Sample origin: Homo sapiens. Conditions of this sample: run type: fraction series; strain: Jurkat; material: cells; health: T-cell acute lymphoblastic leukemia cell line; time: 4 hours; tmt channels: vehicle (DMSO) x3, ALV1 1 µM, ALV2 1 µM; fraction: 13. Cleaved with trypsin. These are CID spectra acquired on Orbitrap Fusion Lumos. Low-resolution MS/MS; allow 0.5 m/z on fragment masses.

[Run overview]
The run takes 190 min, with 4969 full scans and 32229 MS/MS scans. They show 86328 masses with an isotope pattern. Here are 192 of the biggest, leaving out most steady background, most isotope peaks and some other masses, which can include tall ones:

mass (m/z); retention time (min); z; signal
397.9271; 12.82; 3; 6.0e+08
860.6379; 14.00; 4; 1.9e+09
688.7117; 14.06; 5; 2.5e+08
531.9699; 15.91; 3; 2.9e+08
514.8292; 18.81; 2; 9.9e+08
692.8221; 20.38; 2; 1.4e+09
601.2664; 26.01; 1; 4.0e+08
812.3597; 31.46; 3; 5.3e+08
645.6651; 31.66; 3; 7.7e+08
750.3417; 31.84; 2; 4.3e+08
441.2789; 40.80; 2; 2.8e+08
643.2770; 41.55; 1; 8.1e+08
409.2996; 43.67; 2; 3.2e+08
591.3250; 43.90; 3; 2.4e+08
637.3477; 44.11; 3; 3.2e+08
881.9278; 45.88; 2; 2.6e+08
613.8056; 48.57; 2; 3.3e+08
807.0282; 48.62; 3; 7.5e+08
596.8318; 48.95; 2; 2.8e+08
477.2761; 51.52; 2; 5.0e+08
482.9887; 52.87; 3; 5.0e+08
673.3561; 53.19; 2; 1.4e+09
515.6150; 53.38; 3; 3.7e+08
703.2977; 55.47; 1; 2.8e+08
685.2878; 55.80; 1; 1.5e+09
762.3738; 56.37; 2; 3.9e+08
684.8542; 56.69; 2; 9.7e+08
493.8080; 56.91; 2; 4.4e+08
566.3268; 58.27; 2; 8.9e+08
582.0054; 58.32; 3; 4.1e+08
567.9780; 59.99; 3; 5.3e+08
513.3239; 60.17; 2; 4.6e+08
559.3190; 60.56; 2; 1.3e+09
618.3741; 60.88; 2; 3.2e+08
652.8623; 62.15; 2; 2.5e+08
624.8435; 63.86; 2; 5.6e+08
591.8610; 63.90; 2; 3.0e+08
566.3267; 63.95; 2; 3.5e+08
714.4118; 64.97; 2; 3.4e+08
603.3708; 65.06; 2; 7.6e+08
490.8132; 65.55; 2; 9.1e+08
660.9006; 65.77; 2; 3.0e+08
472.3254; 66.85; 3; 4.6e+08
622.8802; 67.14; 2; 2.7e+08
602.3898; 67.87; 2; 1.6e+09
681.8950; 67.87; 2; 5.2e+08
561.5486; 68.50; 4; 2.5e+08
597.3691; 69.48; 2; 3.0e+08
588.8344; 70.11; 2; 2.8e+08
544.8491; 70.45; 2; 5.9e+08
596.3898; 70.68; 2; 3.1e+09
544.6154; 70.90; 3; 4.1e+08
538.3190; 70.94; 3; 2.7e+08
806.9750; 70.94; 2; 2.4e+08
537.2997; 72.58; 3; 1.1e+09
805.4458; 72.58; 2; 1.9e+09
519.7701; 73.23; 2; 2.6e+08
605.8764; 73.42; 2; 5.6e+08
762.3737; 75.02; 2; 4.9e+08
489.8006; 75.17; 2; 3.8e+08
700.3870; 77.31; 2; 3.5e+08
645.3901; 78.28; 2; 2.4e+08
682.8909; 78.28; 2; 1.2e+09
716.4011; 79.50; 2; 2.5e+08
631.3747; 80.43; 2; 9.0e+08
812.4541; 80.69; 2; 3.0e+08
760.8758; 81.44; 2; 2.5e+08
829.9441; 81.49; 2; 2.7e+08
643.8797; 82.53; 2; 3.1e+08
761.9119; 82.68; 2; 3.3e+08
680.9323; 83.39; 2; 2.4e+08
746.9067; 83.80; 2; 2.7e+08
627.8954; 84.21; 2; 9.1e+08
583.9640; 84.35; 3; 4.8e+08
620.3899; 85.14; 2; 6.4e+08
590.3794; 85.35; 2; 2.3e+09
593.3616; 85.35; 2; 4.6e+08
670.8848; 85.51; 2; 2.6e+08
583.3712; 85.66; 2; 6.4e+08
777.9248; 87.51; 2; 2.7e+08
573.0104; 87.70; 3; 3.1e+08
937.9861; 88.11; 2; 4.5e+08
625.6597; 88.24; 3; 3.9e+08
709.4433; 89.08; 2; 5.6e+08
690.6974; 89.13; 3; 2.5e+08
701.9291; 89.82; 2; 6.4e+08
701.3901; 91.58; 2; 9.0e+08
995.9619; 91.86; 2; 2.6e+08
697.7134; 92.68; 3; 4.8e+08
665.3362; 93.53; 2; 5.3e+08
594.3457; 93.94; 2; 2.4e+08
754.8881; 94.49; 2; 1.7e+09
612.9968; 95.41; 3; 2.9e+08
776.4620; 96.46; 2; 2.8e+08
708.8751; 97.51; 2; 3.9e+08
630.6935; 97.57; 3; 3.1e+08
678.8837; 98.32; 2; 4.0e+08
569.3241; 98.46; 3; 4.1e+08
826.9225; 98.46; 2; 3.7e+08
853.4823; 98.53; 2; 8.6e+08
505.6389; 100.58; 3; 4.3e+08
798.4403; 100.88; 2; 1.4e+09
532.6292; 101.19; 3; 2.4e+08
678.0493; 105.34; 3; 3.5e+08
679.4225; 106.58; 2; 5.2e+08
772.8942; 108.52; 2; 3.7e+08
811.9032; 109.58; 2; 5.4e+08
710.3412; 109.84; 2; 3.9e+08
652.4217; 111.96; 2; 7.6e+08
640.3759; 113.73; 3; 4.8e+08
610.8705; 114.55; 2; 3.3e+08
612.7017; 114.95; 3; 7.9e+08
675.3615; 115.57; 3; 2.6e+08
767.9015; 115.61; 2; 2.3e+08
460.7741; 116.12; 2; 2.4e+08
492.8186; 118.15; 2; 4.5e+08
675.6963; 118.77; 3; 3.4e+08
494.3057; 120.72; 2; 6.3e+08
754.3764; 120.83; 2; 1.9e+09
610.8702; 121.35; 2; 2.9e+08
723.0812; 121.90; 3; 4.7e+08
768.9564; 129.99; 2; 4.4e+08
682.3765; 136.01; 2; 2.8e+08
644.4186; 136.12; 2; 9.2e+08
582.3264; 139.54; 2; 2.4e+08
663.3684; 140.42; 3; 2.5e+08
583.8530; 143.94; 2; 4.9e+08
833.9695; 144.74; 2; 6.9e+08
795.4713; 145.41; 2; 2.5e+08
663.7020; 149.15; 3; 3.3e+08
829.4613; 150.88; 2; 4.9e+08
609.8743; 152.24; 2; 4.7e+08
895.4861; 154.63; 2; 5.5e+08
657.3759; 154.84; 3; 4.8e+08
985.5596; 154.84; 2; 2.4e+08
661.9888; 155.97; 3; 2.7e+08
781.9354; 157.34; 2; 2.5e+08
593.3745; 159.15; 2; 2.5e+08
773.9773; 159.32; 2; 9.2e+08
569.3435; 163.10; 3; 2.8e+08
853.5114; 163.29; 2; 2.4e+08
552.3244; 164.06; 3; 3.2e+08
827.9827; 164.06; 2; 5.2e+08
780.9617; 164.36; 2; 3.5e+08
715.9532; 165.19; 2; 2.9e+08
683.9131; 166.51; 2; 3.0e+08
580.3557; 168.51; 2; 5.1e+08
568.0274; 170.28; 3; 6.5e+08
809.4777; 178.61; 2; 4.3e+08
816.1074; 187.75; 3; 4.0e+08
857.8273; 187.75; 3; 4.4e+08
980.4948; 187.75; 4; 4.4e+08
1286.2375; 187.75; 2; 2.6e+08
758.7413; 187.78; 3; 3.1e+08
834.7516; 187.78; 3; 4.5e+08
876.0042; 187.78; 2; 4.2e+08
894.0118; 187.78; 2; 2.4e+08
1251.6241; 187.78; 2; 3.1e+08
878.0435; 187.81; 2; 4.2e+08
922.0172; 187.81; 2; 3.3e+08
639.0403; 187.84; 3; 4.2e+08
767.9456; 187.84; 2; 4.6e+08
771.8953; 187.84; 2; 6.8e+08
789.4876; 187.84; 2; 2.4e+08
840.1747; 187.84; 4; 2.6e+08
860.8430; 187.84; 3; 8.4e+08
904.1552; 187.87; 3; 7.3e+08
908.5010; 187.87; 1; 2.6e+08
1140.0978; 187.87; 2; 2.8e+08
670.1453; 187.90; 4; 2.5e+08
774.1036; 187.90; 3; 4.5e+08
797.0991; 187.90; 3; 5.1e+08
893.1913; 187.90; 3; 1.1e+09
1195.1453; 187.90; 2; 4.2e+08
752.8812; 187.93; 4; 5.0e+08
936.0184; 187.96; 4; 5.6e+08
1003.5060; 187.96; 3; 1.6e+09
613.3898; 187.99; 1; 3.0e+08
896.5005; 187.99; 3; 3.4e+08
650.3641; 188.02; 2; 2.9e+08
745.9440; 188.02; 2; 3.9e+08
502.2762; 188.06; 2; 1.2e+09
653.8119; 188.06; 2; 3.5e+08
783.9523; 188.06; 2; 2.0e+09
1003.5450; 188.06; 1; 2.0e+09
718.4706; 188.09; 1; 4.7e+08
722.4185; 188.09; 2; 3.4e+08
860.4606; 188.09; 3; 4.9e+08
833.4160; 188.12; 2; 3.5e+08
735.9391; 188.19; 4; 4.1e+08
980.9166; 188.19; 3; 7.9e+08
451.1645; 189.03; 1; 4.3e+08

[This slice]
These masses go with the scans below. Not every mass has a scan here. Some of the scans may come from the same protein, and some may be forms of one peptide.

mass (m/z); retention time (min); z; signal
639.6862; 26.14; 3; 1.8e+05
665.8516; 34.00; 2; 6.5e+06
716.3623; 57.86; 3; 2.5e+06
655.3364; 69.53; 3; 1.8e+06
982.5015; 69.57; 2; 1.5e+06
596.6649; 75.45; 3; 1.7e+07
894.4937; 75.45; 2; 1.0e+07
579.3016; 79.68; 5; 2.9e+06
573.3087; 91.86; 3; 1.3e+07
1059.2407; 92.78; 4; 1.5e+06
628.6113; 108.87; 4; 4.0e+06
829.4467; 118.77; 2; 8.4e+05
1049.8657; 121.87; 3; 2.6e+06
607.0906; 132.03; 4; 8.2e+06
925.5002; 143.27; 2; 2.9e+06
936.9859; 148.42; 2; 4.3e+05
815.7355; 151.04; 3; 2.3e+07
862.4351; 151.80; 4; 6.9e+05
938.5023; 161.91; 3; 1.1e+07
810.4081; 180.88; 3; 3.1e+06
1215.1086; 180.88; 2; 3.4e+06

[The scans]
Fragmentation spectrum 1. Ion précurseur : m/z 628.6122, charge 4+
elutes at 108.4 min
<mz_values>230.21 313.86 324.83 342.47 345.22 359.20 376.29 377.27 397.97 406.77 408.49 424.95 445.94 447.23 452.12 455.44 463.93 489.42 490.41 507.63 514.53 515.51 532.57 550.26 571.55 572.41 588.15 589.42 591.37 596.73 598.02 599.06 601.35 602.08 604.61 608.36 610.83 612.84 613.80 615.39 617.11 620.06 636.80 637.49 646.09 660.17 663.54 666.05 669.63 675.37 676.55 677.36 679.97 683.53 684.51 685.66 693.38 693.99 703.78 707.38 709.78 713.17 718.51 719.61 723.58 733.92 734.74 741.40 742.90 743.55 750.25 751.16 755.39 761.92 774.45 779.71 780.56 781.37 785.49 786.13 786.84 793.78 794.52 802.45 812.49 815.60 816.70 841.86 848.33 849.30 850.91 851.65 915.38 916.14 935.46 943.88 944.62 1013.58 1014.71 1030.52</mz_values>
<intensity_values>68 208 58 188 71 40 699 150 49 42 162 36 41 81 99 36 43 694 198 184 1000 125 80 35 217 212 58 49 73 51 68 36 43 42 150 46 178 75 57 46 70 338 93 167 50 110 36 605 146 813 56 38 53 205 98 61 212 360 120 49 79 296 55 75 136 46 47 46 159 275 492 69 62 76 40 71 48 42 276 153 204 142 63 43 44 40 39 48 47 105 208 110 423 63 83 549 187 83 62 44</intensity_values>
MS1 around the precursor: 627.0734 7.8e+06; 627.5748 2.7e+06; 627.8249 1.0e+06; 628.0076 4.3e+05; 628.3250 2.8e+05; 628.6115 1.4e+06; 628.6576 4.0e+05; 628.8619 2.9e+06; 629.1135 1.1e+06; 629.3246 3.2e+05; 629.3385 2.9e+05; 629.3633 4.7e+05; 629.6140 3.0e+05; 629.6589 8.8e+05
Assigned peaks: 376.29 is y1 +K[+229.1629], 489.42 is y2 +I, 313.86 is y3²⁺ +H, 683.53 is y4 +G, 342.47 is y4²⁺, 812.49 is y5 +E, 1013.58 is y7 +SN, 620.06 is y9²⁺ +LI, 742.90 is y11²⁺ +NM, 849.30 is y13²⁺ +PD, 345.22 is b1 +[+229.1629]-D, 815.60 is b3 +LK[+229.1629], 408.49 is b3²⁺, 514.53 is b5²⁺ +PD, 571.55 is b6²⁺ +N, 636.80 is b7²⁺ +M, 693.38 is b8²⁺ +L, 750.25 is b9²⁺ +I, 793.78 is b10²⁺ +S, 850.91 is b11²⁺ +N, 915.38 is b12²⁺ +E, 943.88 is b13²⁺ +G, 675.37 is b14³⁺ +H, 794.52 is y5-H2O, 377.27 is y1 M+1, 490.41 is y2 M+1, 684.51 is y4 M+1, 1014.71 is y7 M+1
What it could be: {"[+229.1629]-DLK[+229.1629]PDNMLISNEGHIK[+229.1629]": 0.99}
From: Serine/threonine-protein kinase greatwall (MASTL, Q96GX5)

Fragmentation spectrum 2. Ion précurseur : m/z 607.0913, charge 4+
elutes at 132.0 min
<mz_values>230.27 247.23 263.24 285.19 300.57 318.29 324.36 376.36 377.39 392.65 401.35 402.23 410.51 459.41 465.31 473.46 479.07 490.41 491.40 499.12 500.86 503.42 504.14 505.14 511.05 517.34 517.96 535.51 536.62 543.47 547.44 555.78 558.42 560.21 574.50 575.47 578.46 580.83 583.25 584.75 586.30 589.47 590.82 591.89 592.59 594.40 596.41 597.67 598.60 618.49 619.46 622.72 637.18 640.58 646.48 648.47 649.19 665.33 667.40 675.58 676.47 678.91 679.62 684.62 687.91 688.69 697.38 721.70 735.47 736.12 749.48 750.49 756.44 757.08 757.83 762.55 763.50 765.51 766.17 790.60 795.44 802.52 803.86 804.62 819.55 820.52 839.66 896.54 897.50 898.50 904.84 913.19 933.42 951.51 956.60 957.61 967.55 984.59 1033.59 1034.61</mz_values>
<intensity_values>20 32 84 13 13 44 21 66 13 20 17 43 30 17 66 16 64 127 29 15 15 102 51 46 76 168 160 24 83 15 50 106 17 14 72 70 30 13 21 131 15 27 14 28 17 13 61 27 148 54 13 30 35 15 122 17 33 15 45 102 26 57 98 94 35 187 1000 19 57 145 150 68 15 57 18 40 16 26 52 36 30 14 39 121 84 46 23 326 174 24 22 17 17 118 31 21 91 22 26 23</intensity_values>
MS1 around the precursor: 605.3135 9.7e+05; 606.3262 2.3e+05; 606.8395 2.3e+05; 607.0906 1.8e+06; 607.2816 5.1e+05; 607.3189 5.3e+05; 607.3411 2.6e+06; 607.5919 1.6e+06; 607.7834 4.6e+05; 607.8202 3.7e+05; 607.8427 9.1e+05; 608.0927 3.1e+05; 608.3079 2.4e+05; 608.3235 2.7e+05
Assigned peaks: 376.36 is y1 +K[+229.1629], 490.41 is y2 +N, 618.49 is y3 +Q, 675.58 is y4 +G, 762.55 is y5 +S, 819.55 is y6 +G, 956.60 is y7 +H, 591.89 is y9²⁺ +LI, 697.38 is y11²⁺ +PL, 765.51 is y12²⁺ +H, 402.23 is b2 +[+229.1629]-GD, 503.42 is b3 +T, 749.48 is b5 +VF, 896.54 is b6 +F, 1033.59 is b7 +H, 517.34 is b7²⁺, 735.47 is b11²⁺, 536.62 is b12³⁺ +H, 555.78 is b13³⁺ +G, 584.75 is b14³⁺ +S, 646.48 is b16³⁺ +GQ, 377.39 is y1 M+1, 491.40 is y2 M+1, 619.46 is y3 M+1, 676.47 is y4 M+1, 750.49 is b5 M+1, 763.50 is y5 M+1, 820.52 is y6 M+1, 897.50 is b6 M+1, 957.61 is y7 M+1
What it could be: {"[+229.1629]-GDTVFFHPLLIHGSGQNK[+229.1629]": 0.99}
From: Phytanoyl-CoA dioxygenase, peroxisomal (PHYH, O14832)

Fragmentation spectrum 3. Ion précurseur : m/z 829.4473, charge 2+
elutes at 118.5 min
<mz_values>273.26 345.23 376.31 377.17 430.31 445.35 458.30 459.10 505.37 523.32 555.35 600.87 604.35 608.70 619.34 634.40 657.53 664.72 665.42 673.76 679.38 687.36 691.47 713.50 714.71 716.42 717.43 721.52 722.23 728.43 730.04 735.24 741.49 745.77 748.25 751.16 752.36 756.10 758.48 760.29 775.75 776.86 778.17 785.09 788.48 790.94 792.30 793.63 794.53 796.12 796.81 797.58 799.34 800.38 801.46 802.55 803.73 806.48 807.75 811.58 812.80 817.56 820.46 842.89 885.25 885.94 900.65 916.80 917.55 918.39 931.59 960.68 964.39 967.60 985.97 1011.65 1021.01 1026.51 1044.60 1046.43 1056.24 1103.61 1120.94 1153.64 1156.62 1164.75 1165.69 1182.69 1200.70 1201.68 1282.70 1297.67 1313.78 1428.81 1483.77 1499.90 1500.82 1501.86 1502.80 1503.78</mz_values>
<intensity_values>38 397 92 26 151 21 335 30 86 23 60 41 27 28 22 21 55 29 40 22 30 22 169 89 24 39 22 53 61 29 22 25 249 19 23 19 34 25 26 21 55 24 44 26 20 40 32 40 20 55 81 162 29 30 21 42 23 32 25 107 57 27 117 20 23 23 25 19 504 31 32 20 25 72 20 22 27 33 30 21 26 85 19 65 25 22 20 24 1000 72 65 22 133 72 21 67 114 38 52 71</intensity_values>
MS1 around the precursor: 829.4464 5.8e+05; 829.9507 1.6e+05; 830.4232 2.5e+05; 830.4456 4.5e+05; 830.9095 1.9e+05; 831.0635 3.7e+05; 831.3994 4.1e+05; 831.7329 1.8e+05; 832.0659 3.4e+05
Assigned peaks: 376.31 is y1 +K[+229.1629], 505.37 is y2 +E, 634.40 is y3 +E, 691.47 is y4 +G, 917.55 is y6 +PE, 1103.61 is y7 +W, 1200.70 is y8 +P, 600.87 is y8²⁺, 1313.78 is y9 +I, 345.23 is b1 +[+229.1629]-D, 458.30 is b2 +I, 555.35 is b3 +P, 741.49 is b4 +W, 967.60 is b6 +PE, 1153.64 is b8 +GE, 1282.70 is b9 +E, 802.55 is y5-H2O, 1182.69 is y8-H2O, 430.31 is a2, 713.50 is a4, 377.17 is y1 M+1, 459.10 is b2 M+1, 803.73 is y5-H2O M+1, 918.39 is y6 M+1, 1201.68 is y8 M+1
What it could be: {"[+229.1629]-DIPWPEGEEK[+229.1629]": 0.99}
From: Serine/threonine-protein kinase greatwall (MASTL, Q96GX5)

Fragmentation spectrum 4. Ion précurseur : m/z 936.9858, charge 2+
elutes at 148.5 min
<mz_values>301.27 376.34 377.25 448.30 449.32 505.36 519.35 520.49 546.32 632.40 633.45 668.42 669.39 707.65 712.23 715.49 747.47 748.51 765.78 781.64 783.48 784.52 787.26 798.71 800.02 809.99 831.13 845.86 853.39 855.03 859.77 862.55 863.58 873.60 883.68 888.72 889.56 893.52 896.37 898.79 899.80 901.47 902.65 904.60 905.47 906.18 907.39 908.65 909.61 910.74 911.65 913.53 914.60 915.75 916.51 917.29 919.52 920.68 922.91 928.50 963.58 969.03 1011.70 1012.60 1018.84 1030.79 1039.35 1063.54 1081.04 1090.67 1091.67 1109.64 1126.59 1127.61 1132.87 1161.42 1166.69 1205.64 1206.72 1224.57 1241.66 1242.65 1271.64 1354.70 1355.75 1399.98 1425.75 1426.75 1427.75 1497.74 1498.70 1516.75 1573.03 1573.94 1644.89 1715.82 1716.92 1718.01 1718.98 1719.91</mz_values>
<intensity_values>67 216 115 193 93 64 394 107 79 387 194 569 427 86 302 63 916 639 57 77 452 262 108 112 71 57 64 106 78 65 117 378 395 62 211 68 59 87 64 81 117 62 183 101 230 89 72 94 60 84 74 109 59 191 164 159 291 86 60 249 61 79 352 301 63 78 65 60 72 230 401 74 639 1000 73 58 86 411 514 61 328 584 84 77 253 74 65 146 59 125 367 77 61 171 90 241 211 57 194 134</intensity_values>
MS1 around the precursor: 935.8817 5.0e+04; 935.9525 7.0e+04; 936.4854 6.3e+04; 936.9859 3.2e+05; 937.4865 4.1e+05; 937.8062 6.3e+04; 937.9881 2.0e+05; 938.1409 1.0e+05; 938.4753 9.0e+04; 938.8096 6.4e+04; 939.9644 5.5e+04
Assigned peaks: 376.34 is y1 +K[+229.1629], 505.36 is y2 +E, 668.42 is y3 +Y, 783.48 is y4 +D, 1011.70 is y6 +LD, 1126.59 is y7 +D, 1241.66 is y8 +N[+0.9840], 1354.70 is y9 +L, 1425.75 is y10 +A, 787.26 is y11²⁺ +F, 301.27 is b1 +[+229.1629]-A, 448.30 is b2 +F, 519.35 is b3 +A, 632.40 is b4 +L, 747.47 is b5 +N[+0.9840], 862.55 is b6 +D, 1090.67 is b8 +LD, 1205.64 is b9 +D, 1497.74 is b11 +YE, 1109.64 is y7-NH3, 1224.57 is y8-NH3, 520.49 is b3 M+1, 633.45 is b4 M+1, 784.52 is y4 M+1
What it could be: {"[+229.1629]-AFALN[+0.9840]DLDDYEK[+229.1629]": 0.99}
From: Tubulin--tyrosine ligase-like protein 12 (TTLL12, Q14166)

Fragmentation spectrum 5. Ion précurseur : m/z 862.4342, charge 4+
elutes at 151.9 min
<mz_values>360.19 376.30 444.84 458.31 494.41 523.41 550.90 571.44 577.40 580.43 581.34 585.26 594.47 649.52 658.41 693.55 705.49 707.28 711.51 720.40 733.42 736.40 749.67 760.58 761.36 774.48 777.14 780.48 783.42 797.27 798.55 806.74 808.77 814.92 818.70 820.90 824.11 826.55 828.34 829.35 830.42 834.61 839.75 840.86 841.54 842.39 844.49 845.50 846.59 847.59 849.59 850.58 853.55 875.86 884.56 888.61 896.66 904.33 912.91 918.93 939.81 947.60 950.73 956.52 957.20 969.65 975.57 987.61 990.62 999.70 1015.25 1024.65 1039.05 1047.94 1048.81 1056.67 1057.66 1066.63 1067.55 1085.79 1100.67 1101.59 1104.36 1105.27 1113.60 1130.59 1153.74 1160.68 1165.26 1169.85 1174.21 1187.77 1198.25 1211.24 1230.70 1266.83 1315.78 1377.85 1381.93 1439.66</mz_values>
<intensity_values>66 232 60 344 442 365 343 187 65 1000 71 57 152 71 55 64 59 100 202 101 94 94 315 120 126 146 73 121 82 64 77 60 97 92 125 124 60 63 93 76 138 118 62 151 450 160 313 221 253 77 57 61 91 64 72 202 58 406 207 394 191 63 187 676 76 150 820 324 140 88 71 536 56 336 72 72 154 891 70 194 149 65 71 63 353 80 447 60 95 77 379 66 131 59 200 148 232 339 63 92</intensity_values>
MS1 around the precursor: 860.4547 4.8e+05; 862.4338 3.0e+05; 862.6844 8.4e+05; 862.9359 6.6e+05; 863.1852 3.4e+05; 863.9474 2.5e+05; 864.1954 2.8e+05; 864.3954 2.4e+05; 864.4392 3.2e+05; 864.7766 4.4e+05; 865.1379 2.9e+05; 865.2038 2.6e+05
Assigned peaks: 376.30 is y1 +K[+229.1629], 523.41 is y2 +F, 580.43 is y3 +G, 693.55 is y4 +L, 896.66 is y13²⁺, 1066.63 is y16²⁺ +PNE, 711.51 is y16³⁺, 1130.59 is y17²⁺ +Q, 1174.21 is y18²⁺ +S, 783.42 is y18³⁺, 1230.70 is y19²⁺ +I, 820.90 is y19³⁺, 774.48 is b6, 888.61 is b7 +N, 987.61 is b8 +V, 1100.67 is b9 +I, 1187.77 is b10 +S, 1315.78 is b11 +Q, 828.34 is b14²⁺ +PNE, 1085.79 is b18²⁺, 1198.25 is b20²⁺ +PQ, 1377.85 is b23²⁺ +EDD, 1057.66 is y16-H2O²⁺, 1165.26 is y18-H2O²⁺, 969.65 is b8-H2O, 581.34 is y3 M+1, 1101.59 is b9 M+1
What it could be: {"[+229.1629]-TGLGSENVISQPNEFEHTPQEDDLGFK[+229.1629]": 0.99}
From: Zinc finger protein 48 (ZNF48, Q96MX3)

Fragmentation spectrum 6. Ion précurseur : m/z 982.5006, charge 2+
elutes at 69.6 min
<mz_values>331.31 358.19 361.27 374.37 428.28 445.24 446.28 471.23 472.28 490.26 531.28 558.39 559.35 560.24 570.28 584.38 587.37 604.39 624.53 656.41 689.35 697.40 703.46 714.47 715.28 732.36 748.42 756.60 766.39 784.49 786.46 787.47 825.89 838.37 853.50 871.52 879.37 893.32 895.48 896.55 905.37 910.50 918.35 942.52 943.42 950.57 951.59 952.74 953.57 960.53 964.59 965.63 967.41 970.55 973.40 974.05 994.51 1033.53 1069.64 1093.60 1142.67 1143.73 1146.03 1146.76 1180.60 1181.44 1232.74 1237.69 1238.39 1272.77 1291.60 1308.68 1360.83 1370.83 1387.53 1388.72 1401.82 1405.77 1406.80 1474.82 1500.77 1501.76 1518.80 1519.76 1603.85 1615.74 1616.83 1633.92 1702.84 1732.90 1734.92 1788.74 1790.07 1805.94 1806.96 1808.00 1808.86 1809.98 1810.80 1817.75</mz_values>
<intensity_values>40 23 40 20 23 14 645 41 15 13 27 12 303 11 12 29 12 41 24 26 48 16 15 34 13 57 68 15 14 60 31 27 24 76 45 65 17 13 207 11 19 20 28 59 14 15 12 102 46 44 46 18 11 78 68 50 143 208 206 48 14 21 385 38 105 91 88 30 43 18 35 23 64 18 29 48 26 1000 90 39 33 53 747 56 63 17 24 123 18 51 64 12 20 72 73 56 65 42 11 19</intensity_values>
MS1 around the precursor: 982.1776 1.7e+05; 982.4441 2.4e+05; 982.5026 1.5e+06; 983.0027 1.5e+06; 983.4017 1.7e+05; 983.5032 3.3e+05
Assigned peaks: 361.27 is y3 +EGR, 490.26 is y4 +E, 604.39 is y5 +N, 732.36 is y6 +Q, 895.48 is y7 +Y, 994.51 is y8 +V, 1093.60 is y9 +V, 1180.60 is y10 +S, 1308.68 is y11 +Q, 1405.77 is y12 +P, 1518.80 is y13 +L, 1633.92 is y14 +D, 331.31 is b1 +[+229.1629]-T, 446.28 is b2 +D, 559.35 is b3 +L, 656.41 is b4 +P, 784.49 is b5 +Q, 871.52 is b6 +S, 970.55 is b7 +V, 1069.64 is b8 +V, 1232.74 is b9 +Y, 1360.83 is b10 +Q, 1474.82 is b11 +N, 1603.85 is b12 +E, 1732.90 is b13 +E, 1291.60 is y11-NH3, 1388.72 is y12-NH3, 1500.77 is y13-H2O, 1501.76 is y13-NH3, 1616.83 is y14-NH3, 428.28 is b2-H2O, 853.50 is b6-H2O, 531.28 is a3, 560.24 is b3 M+1, 896.55 is y7 M+1, 1181.44 is y10 M+1, 1406.80 is y12 M+1, 1519.76 is y13 M+1
What it could be: {"[+229.1629]-TDLPQSVVYQNEEGR": 0.99}
From: Centrosomal protein of 192 kDa (CEP192, Q8TEP8)

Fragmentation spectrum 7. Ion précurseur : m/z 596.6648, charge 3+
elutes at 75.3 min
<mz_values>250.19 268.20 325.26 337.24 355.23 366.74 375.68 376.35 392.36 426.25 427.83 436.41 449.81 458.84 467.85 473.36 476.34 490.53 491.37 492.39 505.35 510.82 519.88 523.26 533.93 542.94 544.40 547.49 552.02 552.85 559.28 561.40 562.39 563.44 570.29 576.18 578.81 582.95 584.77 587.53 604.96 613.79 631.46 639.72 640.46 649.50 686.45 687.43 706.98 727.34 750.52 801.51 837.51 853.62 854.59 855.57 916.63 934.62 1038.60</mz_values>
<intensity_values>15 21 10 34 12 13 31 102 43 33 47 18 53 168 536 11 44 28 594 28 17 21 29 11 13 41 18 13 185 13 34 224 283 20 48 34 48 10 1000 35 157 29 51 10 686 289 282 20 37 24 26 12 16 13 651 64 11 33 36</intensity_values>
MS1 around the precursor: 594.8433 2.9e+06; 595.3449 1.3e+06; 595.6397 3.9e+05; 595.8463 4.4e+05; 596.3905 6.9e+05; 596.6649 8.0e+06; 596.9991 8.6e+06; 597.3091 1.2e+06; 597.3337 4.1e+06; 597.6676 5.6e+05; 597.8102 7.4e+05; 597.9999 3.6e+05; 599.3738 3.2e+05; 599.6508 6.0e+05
Assigned peaks: 376.35 is y1 +K[+229.1629], 491.37 is y2 +D, 562.39 is y3 +A, 750.52 is y5 +TS, 837.51 is y6 +S, 934.62 is y7 +P, 467.85 is y7²⁺, 552.02 is y9²⁺ +PA, 587.53 is b3 +[+229.1629]-IED, 686.45 is b4 +V, 854.59 is b6 +PA, 427.83 is b6²⁺, 476.34 is b7²⁺ +P, 1038.60 is b8 +S, 519.88 is b8²⁺, 613.79 is b10²⁺ +TS, 706.98 is b12²⁺ +AD, 631.46 is y4-H2O, 458.84 is y7-H2O²⁺, 542.94 is y9-H2O²⁺, 510.82 is b8-H2O²⁺, 561.40 is b9-H2O²⁺, 604.96 is b10-H2O²⁺, 640.46 is b11-H2O²⁺, 649.50 is y4 or b11²⁺, 492.39 is y2 M+1, 563.44 is y3 M+1, 687.43 is b4 M+1, 855.57 is b6 M+1
What it could be: {"[+229.1629]-IEDVPAPSTSADK[+229.1629]": 0.99}
From: Nuclear autoantigenic sperm protein (NASP, P49321)

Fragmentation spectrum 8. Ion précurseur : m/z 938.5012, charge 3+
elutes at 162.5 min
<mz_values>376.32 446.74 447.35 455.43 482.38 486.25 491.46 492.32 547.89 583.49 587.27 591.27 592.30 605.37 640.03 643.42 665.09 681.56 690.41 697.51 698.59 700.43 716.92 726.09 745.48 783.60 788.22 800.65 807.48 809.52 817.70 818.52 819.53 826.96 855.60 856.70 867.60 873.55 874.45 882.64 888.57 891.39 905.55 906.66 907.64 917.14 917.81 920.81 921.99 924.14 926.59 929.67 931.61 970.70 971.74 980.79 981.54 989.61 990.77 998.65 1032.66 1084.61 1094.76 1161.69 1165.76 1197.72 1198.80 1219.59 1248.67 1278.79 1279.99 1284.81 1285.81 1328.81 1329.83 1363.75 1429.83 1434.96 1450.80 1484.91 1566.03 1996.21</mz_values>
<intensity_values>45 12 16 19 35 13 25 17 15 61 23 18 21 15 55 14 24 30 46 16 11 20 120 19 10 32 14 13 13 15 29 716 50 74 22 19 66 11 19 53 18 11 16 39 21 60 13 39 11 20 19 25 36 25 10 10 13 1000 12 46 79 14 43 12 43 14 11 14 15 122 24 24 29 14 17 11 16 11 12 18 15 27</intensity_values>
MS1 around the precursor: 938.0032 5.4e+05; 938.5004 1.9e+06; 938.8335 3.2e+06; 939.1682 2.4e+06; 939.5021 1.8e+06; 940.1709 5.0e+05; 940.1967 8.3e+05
Assigned peaks: 376.32 is y1 +K[+229.1629], 592.30 is y3 +SE, 818.52 is y5 +PE, 931.61 is y6 +L, 1032.66 is y7 +T, 917.14 is y15²⁺, 1094.76 is b9, 1165.76 is b10 +A, 583.49 is b10²⁺, 1278.79 is b11 +I, 640.03 is b11²⁺, 690.41 is b12²⁺ +T, 783.60 is b14²⁺ +AD, 826.96 is b15²⁺ +S, 1996.21 is b18 +ETL, 998.65 is b18²⁺, 681.56 is b12-H2O²⁺, 716.92 is b13-H2O²⁺, 989.61 is b18-H2O²⁺, 819.53 is y5 M+1, 1279.99 is b11 M+1
What it could be: {"[+229.1629]-PQPDAATALAITADSETLPESEK[+229.1629]": 0.99}
From: DNA repair endonuclease XPF (ERCC4, Q92889)

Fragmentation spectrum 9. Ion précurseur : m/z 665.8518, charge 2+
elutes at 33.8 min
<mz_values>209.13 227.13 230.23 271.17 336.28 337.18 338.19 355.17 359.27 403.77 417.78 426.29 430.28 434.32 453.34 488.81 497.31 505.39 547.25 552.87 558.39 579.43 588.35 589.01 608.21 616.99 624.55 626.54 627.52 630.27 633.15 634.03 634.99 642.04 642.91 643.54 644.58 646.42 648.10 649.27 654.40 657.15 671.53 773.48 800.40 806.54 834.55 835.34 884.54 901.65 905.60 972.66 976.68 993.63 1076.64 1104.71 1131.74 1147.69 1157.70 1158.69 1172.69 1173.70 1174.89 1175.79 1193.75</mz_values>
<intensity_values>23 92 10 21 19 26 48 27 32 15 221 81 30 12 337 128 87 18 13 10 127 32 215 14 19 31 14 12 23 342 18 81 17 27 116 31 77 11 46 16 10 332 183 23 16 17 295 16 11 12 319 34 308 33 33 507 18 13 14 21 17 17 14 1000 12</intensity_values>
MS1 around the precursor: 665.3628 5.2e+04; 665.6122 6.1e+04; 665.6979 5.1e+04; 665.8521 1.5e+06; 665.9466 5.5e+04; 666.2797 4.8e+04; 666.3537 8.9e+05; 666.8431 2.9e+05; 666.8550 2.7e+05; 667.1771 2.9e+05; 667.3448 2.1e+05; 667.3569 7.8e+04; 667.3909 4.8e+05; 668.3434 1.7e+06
Assigned peaks: 227.13 is y2 +AH, 355.17 is y3 +Q, 426.29 is y4 +A, 497.31 is y5 +A, 773.48 is y7 +LY, 972.66 is y9 +AQ, 359.27 is b1 +[+229.1629]-E, 430.28 is b2 +A, 558.39 is b3 +Q, 671.53 is b4 +L, 834.55 is b5 +Y, 905.60 is b6 +A, 976.68 is b7 +A, 1104.71 is b8 +Q, 1175.79 is b9 +A, 209.13 is y2-H2O, 337.18 is y3-H2O, 338.19 is y3-NH3, 1158.69 is b9-NH3, 643.54 is a4, 1076.64 is a8, 657.15 is precursor-H2O²⁺
What it could be: {"[+229.1629]-EAQLYAAQAH": 0.99}
From: Nuclear autoantigenic sperm protein (NASP, P49321)

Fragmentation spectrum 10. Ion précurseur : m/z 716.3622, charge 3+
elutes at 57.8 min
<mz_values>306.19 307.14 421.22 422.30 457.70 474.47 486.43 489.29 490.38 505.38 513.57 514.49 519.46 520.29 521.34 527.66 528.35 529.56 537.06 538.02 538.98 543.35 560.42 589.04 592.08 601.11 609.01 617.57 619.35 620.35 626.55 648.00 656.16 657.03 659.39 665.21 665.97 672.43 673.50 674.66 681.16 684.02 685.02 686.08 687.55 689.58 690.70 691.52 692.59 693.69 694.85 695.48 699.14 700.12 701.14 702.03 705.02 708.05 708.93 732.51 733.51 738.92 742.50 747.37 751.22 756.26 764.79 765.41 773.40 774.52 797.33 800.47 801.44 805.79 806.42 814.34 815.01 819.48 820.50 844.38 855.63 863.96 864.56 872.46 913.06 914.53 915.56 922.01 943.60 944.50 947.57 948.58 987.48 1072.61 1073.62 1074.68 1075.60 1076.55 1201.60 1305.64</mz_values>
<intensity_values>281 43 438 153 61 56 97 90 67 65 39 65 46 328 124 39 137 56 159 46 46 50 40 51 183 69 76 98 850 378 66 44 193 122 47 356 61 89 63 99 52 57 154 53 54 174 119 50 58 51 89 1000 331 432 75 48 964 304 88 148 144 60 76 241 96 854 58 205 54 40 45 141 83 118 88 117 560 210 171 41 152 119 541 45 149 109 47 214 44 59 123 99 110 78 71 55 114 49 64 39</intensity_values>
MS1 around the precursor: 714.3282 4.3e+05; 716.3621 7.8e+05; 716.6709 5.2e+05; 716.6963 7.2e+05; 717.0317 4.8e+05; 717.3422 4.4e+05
Assigned peaks: 306.19 is y2 +MR, 421.22 is y3 +D, 520.29 is y4 +V, 619.35 is y5 +V, 732.51 is y6 +I, 819.48 is y7 +S, 947.57 is y8 +Q, 1075.60 is y9 +Q, 589.04 is y10²⁺ +T, 617.57 is y11²⁺ +G, 674.66 is y12²⁺ +N, 543.35 is b4, 672.43 is b5 +E, 800.47 is b6 +Q, 914.53 is b7 +N, 486.43 is b8²⁺ +G, 1072.61 is b9 +T, 537.06 is b9²⁺, 665.21 is b11²⁺ +QQ, 814.34 is b14²⁺ +SIV, 863.96 is b15²⁺ +V, 987.48 is b17²⁺ +DM, 422.30 is y3 M+1, 521.34 is y4 M+1, 620.35 is y5 M+1, 915.56 is b7 M+1, 1076.55 is y9 M+1
What it could be: {"[+229.1629]-AGGQEQNGTQQSIVVDMR": 0.99}
From: DNA repair endonuclease XPF (ERCC4, Q92889)

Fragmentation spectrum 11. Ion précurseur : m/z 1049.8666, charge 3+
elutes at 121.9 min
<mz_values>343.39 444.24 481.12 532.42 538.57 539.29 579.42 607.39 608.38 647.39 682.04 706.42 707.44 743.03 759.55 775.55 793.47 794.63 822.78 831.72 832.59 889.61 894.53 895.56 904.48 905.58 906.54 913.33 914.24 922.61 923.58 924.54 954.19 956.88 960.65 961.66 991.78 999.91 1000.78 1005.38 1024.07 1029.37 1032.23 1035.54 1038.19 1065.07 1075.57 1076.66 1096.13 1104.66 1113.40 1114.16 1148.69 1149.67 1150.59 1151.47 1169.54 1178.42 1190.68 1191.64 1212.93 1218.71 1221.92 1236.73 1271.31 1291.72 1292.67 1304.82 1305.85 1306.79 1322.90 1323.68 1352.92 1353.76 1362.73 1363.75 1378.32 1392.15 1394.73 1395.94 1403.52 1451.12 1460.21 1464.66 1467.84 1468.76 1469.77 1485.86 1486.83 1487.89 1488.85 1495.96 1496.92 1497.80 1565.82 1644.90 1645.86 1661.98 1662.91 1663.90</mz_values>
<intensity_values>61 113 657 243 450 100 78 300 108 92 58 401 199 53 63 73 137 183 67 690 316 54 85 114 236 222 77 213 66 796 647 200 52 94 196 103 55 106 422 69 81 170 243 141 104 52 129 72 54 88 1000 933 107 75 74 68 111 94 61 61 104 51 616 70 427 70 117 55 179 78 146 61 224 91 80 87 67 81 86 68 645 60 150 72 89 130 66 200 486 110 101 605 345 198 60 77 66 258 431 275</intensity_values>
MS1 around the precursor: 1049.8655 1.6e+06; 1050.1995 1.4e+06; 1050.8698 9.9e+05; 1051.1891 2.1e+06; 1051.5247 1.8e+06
Assigned peaks: 532.42 is y2 +RK[+229.1629], 647.39 is y3 +D, 889.61 is y5 +LE, 960.65 is y6 +A, 481.12 is y6²⁺, 1075.57 is y7 +D, 538.57 is y7²⁺, 1190.68 is y8 +D, 1291.72 is y9 +T, 1362.73 is y10 +A, 682.04 is y10²⁺, 1661.98 is y13 +PTT, 831.72 is y13²⁺, 913.33 is y14²⁺ +Y, 956.88 is y15²⁺ +S, 999.91 is y16²⁺ +S, 1113.40 is y18²⁺ +PE, 343.39 is b1 +[+229.1629]-L, 444.24 is b2 +T, 607.39 is b3 +Y, 706.42 is b4 +V, 793.47 is b5 +S, 922.61 is b6 +E, 1148.69 is b8 +PE, 1485.86 is b11 +SSY, 759.55 is y4-NH3, 1644.90 is y13-NH3, 775.55 is b5-H2O, 1304.82 is b10-H2O, 1467.84 is b11-H2O, 579.42 is a3, 894.53 is a6, 608.38 is b3 M+1, 707.44 is b4 M+1, 961.66 is y6 M+1, 1076.66 is y7 M+1, 1149.67 is b8 M+1, 1645.86 is y13-NH3 M+1
What it could be: {"[+229.1629]-LTYVSEPESSYPTTATDDALEDRK[+229.1629] at M+1": 0.99}
From: Centrosomal protein of 192 kDa (CEP192, Q8TEP8)

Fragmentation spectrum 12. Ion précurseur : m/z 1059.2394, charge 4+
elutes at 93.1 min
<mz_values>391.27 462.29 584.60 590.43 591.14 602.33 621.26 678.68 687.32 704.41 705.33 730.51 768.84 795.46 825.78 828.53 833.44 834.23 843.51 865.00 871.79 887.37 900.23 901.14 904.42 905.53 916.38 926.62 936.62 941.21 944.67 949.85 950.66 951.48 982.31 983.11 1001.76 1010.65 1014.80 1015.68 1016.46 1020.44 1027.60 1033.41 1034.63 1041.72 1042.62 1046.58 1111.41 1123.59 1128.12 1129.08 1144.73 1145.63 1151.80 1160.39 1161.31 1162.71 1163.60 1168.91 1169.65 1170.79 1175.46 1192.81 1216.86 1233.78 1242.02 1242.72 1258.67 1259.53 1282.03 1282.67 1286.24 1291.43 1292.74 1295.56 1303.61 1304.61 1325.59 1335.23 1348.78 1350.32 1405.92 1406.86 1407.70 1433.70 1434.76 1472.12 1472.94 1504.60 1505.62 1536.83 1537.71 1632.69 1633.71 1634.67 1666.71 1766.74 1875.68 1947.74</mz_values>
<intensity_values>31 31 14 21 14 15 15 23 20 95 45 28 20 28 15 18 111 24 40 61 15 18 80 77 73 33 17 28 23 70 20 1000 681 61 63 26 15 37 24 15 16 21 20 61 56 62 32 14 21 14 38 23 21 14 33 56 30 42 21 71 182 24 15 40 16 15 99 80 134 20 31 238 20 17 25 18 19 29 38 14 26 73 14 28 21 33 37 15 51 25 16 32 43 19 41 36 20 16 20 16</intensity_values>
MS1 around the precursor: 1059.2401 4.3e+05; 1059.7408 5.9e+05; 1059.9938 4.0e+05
Assigned peaks: 391.27 is y3 +ESR, 462.29 is y4 +A, 590.43 is y5 +Q, 704.41 is y6 +N, 833.44 is y7 +E, 904.42 is y8 +A, 1033.41 is y9 +E, 1162.71 is y10 +E, 926.62 is y16²⁺, 865.00 is b13²⁺, 949.85 is b15²⁺ +AV, 1242.02 is b21²⁺, 1406.86 is b24²⁺ +SEN, 900.23 is b14²⁺ or b23³⁺, 705.33 is y6 M+1, 905.53 is y8 M+1, 1163.60 is y10 M+1
What it could be: {"[+229.1629]-AK[+229.1629]QEPEVN[+0.9840]GGSGDAVPSGNEVSENMEEEAENQAESR": 0.65, "[+229.1629]-AK[+229.1629]Q[+0.9840]EPEVNGGSGDAVPSGNEVSENMEEEAENQAESR": 0.20, "[+229.1629]-AK[+229.1629]QEPEVNGGSGDAVPSGNEVSEN[+0.9840]MEEEAENQAESR": 0.10}
The doubt is over which residue is modified.
From: Nuclear autoantigenic sperm protein (NASP, P49321)

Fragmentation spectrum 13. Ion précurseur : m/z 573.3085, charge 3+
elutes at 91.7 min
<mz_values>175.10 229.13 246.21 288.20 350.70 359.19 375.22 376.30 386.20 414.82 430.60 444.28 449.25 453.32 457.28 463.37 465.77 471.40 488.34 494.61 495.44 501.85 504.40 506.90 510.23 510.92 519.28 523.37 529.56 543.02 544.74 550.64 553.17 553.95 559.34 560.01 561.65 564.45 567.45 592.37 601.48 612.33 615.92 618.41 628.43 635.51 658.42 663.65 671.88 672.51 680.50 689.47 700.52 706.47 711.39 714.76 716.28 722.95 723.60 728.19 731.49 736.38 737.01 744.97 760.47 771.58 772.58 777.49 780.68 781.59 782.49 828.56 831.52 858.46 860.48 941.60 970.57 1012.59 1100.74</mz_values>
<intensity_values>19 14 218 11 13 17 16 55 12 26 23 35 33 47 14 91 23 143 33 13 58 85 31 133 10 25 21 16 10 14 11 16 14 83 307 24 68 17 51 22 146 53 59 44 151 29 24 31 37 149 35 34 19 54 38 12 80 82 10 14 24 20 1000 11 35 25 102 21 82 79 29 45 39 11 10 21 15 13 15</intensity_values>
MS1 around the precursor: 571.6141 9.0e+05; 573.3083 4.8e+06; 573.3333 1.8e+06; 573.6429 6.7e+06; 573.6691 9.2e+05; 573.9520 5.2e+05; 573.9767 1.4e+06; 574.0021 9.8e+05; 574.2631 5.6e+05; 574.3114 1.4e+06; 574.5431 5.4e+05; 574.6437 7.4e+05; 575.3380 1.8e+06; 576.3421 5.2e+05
Assigned peaks: 246.21 is y2 +AR, 488.34 is y4 +LE, 601.48 is y5 +L, 831.52 is y7 +DD, 680.50 is y11²⁺, 519.28 is b2 +[+229.1629]-EC[+57.0215], 618.41 is b3 +V, 731.49 is b4 +L, 444.28 is b5²⁺ +R, 501.85 is b6²⁺ +D, 559.34 is b7²⁺ +D, 615.92 is b8²⁺ +L, 672.51 is b9²⁺ +L, 737.01 is b10²⁺ +E, 772.58 is b11²⁺ +A, 471.40 is y4-NH3
What it could be: {"[+229.1629]-EC[+57.0215]VLRDDLLEAR": 0.99}
From: Rho GTPase-activating protein 45 (ARHGAP45, Q92619)

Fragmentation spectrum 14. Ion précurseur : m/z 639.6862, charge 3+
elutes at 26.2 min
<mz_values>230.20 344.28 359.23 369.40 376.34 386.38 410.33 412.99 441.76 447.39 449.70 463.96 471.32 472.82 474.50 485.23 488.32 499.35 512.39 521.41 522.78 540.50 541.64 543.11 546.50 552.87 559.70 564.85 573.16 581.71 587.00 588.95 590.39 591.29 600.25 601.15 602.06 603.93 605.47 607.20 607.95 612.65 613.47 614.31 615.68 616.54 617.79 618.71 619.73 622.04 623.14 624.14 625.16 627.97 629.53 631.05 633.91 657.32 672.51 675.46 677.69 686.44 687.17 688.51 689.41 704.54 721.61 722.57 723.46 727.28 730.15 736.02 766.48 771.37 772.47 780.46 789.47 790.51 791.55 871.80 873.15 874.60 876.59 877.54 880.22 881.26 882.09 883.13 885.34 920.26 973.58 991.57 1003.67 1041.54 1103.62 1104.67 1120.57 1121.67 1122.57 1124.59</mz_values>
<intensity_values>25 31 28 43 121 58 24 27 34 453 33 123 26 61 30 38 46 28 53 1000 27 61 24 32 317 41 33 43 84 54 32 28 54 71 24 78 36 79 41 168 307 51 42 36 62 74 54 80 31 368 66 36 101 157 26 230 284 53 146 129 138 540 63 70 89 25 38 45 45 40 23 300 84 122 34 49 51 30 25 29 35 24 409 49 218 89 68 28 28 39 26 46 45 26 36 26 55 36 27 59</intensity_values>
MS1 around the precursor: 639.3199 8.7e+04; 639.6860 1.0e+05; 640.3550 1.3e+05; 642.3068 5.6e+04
Assigned peaks: 376.34 is y1 +K[+229.1629], 447.39 is y2 +A, 546.50 is y3 +V, 675.46 is y4 +E, 789.47 is y5 +N, 876.59 is y6 +S, 991.57 is y7 +N[+0.9840], 1120.57 is y8 +E, 689.41 is y11²⁺ +VTG, 766.48 is y13²⁺ +PG, 386.38 is b1 +[+229.1629]-R, 540.50 is b3 +PG, 463.96 is b7²⁺, 1041.54 is b8 +N[+0.9840], 521.41 is b8²⁺, 622.04 is b10²⁺ +SN, 686.44 is b11²⁺ +E, 736.02 is b12²⁺ +V, 771.37 is b13²⁺ +A, 631.05 is y10-H2O²⁺, 723.46 is b5-NH3, 633.91 is precursor-H2O³⁺, 541.64 is b3 M+1, 790.51 is y5 M+1, 877.54 is y6 M+1, 1121.67 is y8 M+1
What it could be: {"[+229.1629]-RPGVTGEN[+0.9840]SNEVAK[+229.1629]": 0.98}
From: Pogo transposable element with ZNF domain (POGZ, Q7Z3K3)

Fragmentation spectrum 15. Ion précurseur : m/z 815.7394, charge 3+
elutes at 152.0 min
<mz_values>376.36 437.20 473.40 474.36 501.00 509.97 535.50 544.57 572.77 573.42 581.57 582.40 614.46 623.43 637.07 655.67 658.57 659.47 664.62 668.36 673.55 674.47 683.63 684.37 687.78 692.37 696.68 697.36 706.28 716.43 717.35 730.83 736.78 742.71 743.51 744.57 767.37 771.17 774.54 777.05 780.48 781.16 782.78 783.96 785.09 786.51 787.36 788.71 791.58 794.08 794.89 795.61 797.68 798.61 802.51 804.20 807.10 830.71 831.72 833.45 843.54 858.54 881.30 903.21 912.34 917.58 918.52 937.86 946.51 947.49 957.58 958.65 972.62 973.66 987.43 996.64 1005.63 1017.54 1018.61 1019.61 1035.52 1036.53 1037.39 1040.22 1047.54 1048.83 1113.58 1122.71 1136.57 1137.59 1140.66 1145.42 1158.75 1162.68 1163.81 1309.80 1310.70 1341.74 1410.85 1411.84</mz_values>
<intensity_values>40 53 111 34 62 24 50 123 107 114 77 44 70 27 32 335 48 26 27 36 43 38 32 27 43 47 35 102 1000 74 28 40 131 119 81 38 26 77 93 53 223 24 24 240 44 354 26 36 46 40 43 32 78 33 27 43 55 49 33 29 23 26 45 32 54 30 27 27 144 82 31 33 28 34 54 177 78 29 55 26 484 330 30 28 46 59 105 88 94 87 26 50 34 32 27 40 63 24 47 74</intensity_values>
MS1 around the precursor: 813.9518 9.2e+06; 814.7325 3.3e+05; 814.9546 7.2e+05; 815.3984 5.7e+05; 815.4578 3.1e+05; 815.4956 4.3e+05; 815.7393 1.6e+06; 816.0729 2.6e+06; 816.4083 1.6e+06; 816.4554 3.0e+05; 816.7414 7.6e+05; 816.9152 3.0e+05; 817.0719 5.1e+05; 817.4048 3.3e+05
Assigned peaks: 437.20 is y4, 623.43 is y6 +SV, 767.37 is y8 +GS, 881.30 is y10 +GG, 1035.52 is y12 +PG, 1136.57 is y13 +T, 614.46 is b4, 917.58 is b7 +ESS, 1018.61 is b8 +T, 1162.68 is b10 +SG, 1309.80 is b11 +F, 655.67 is b11²⁺, 1410.85 is b12 +T, 706.28 is b12²⁺, 692.37 is y7-H2O, 946.51 is b19-H2O²⁺, 697.36 is b12-H2O²⁺ or b12-NH3²⁺, 1019.61 is b8 M+1, 1036.53 is y12 M+1, 1163.81 is b10 M+1
What it could be: {"[+229.1629]-ATLVESSTSGFTPGGGGSSVSM[+15.9949]IA": 0.90}
From: Nuclear autoantigenic sperm protein (NASP, P49321)

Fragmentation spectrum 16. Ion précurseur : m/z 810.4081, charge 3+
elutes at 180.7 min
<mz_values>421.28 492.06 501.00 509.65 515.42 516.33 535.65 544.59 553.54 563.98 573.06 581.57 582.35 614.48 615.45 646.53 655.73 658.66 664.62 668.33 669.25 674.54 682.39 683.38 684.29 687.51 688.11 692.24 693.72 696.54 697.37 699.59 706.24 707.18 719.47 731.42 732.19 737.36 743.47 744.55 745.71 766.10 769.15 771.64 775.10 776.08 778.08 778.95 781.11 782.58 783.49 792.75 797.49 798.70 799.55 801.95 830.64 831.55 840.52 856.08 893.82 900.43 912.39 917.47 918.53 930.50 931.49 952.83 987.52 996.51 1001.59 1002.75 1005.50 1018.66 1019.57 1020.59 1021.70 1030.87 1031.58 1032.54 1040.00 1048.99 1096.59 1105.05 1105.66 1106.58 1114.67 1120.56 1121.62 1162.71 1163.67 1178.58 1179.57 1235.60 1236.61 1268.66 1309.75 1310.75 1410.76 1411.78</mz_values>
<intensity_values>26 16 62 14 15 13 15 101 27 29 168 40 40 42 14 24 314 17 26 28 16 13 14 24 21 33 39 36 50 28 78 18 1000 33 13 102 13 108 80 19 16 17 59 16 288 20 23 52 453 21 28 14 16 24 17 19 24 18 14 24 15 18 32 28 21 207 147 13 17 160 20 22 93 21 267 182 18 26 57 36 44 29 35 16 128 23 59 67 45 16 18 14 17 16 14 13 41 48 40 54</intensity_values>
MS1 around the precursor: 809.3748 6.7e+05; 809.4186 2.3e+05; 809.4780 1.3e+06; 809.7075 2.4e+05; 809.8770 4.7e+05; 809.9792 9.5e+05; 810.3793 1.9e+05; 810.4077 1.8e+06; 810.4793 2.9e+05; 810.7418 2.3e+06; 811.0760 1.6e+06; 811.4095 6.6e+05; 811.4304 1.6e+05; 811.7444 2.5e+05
Against scan 15, this peptide measures about 15.99 Da lighter. The peaks in common include scan 15's b4, b7, b8, b11, b11²⁺, b12 and b12²⁺. Shifted by that mass: that scan's y4 to 421.28, y12 to 1019.57, y13 to 1120.56.
Assigned peaks: 421.28 is y4, 1019.57 is y12, 1120.56 is y13 +T, 1411.78 is y16 +SGF, 614.48 is b4, 743.47 is b5 +E, 830.64 is b6 +S, 917.47 is b7 +S, 1018.66 is b8 +T, 1105.66 is b9 +S, 1309.75 is b11 +GF, 655.73 is b11²⁺, 1410.76 is b12 +T, 706.24 is b12²⁺, 1005.50 is b20²⁺ or y22-H2O²⁺, 615.45 is b4 M+1, 744.55 is b5 M+1, 1020.59 is y12 M+1, 1106.58 is b9 M+1, 1121.62 is y13 M+1
What it could be: {"[+229.1629]-ATLVESSTSGFTPGGGGSSVSMIA": 0.90}
From: Nuclear autoantigenic sperm protein (NASP, P49321)

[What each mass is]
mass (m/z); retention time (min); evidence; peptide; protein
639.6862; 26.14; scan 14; [+229.1629]-RPGVTGEN[+0.9840]SNEVAK[+229.1629]; POGZ
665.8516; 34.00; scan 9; [+229.1629]-EAQLYAAQAH; NASP
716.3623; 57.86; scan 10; [+229.1629]-AGGQEQNGTQQSIVVDMR; ERCC4
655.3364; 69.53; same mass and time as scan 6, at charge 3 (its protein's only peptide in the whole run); [+229.1629]-TDLPQSVVYQNEEGR; CEP192 (rests on one peptide)
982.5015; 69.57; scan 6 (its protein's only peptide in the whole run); [+229.1629]-TDLPQSVVYQNEEGR; CEP192 (rests on one peptide)
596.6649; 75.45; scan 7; [+229.1629]-IEDVPAPSTSADK[+229.1629]; NASP
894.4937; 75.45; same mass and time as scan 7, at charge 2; [+229.1629]-IEDVPAPSTSADK[+229.1629]; NASP
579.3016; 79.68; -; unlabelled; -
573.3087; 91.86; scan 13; [+229.1629]-EC[+57.0215]VLRDDLLEAR; ARHGAP45
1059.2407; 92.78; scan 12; [+229.1629]-AK[+229.1629]QEPEVN[+0.9840]GGSGDAVPSGNEVSENMEEEAENQAESR (site uncertain); NASP
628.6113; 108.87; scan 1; [+229.1629]-DLK[+229.1629]PDNMLISNEGHIK[+229.1629]; MASTL
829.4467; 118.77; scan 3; [+229.1629]-DIPWPEGEEK[+229.1629]; MASTL
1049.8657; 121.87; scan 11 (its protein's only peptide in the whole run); [+229.1629]-LTYVSEPESSYPTTATDDALEDRK[+229.1629] at M+1; CEP192 (rests on one peptide)
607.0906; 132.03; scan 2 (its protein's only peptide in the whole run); [+229.1629]-GDTVFFHPLLIHGSGQNK[+229.1629]; PHYH (rests on one peptide)
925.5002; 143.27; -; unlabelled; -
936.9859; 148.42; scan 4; [+229.1629]-AFALN[+0.9840]DLDDYEK[+229.1629]; TTLL12
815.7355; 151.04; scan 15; [+229.1629]-ATLVESSTSGFTPGGGGSSVSM[+15.9949]IA; NASP
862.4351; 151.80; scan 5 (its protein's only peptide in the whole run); [+229.1629]-TGLGSENVISQPNEFEHTPQEDDLGFK[+229.1629]; ZNF48 (rests on one peptide)
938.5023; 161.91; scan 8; [+229.1629]-PQPDAATALAITADSETLPESEK[+229.1629]; ERCC4
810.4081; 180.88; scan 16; [+229.1629]-ATLVESSTSGFTPGGGGSSVSMIA; NASP
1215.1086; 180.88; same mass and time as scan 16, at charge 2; [+229.1629]-ATLVESSTSGFTPGGGGSSVSMIA; NASP

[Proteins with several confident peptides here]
- Scans 1 and 3: 2 peptides of Serine/threonine-protein kinase greatwall (MASTL, Q96GX5). These scans cover residues 156-171 and 794-803 of its 879 residues.
- Scans 6 and 11: 2 peptides of Centrosomal protein of 192 kDa (CEP192, Q8TEP8). These scans cover residues 465-479 and 1040-1063 of its 2537 residues.
- Scans 7, 9, 12, 15 and 16: 4 peptides of Nuclear autoantigenic sperm protein (NASP, P49321). These scans cover residues 21-33, 536-545, 672-695 and 735-770 of its 788 residues.
- Scans 8 and 10: 2 peptides of DNA repair endonuclease XPF (ERCC4, Q92889). These scans cover residues 672-689 and 821-843 of its 916 residues.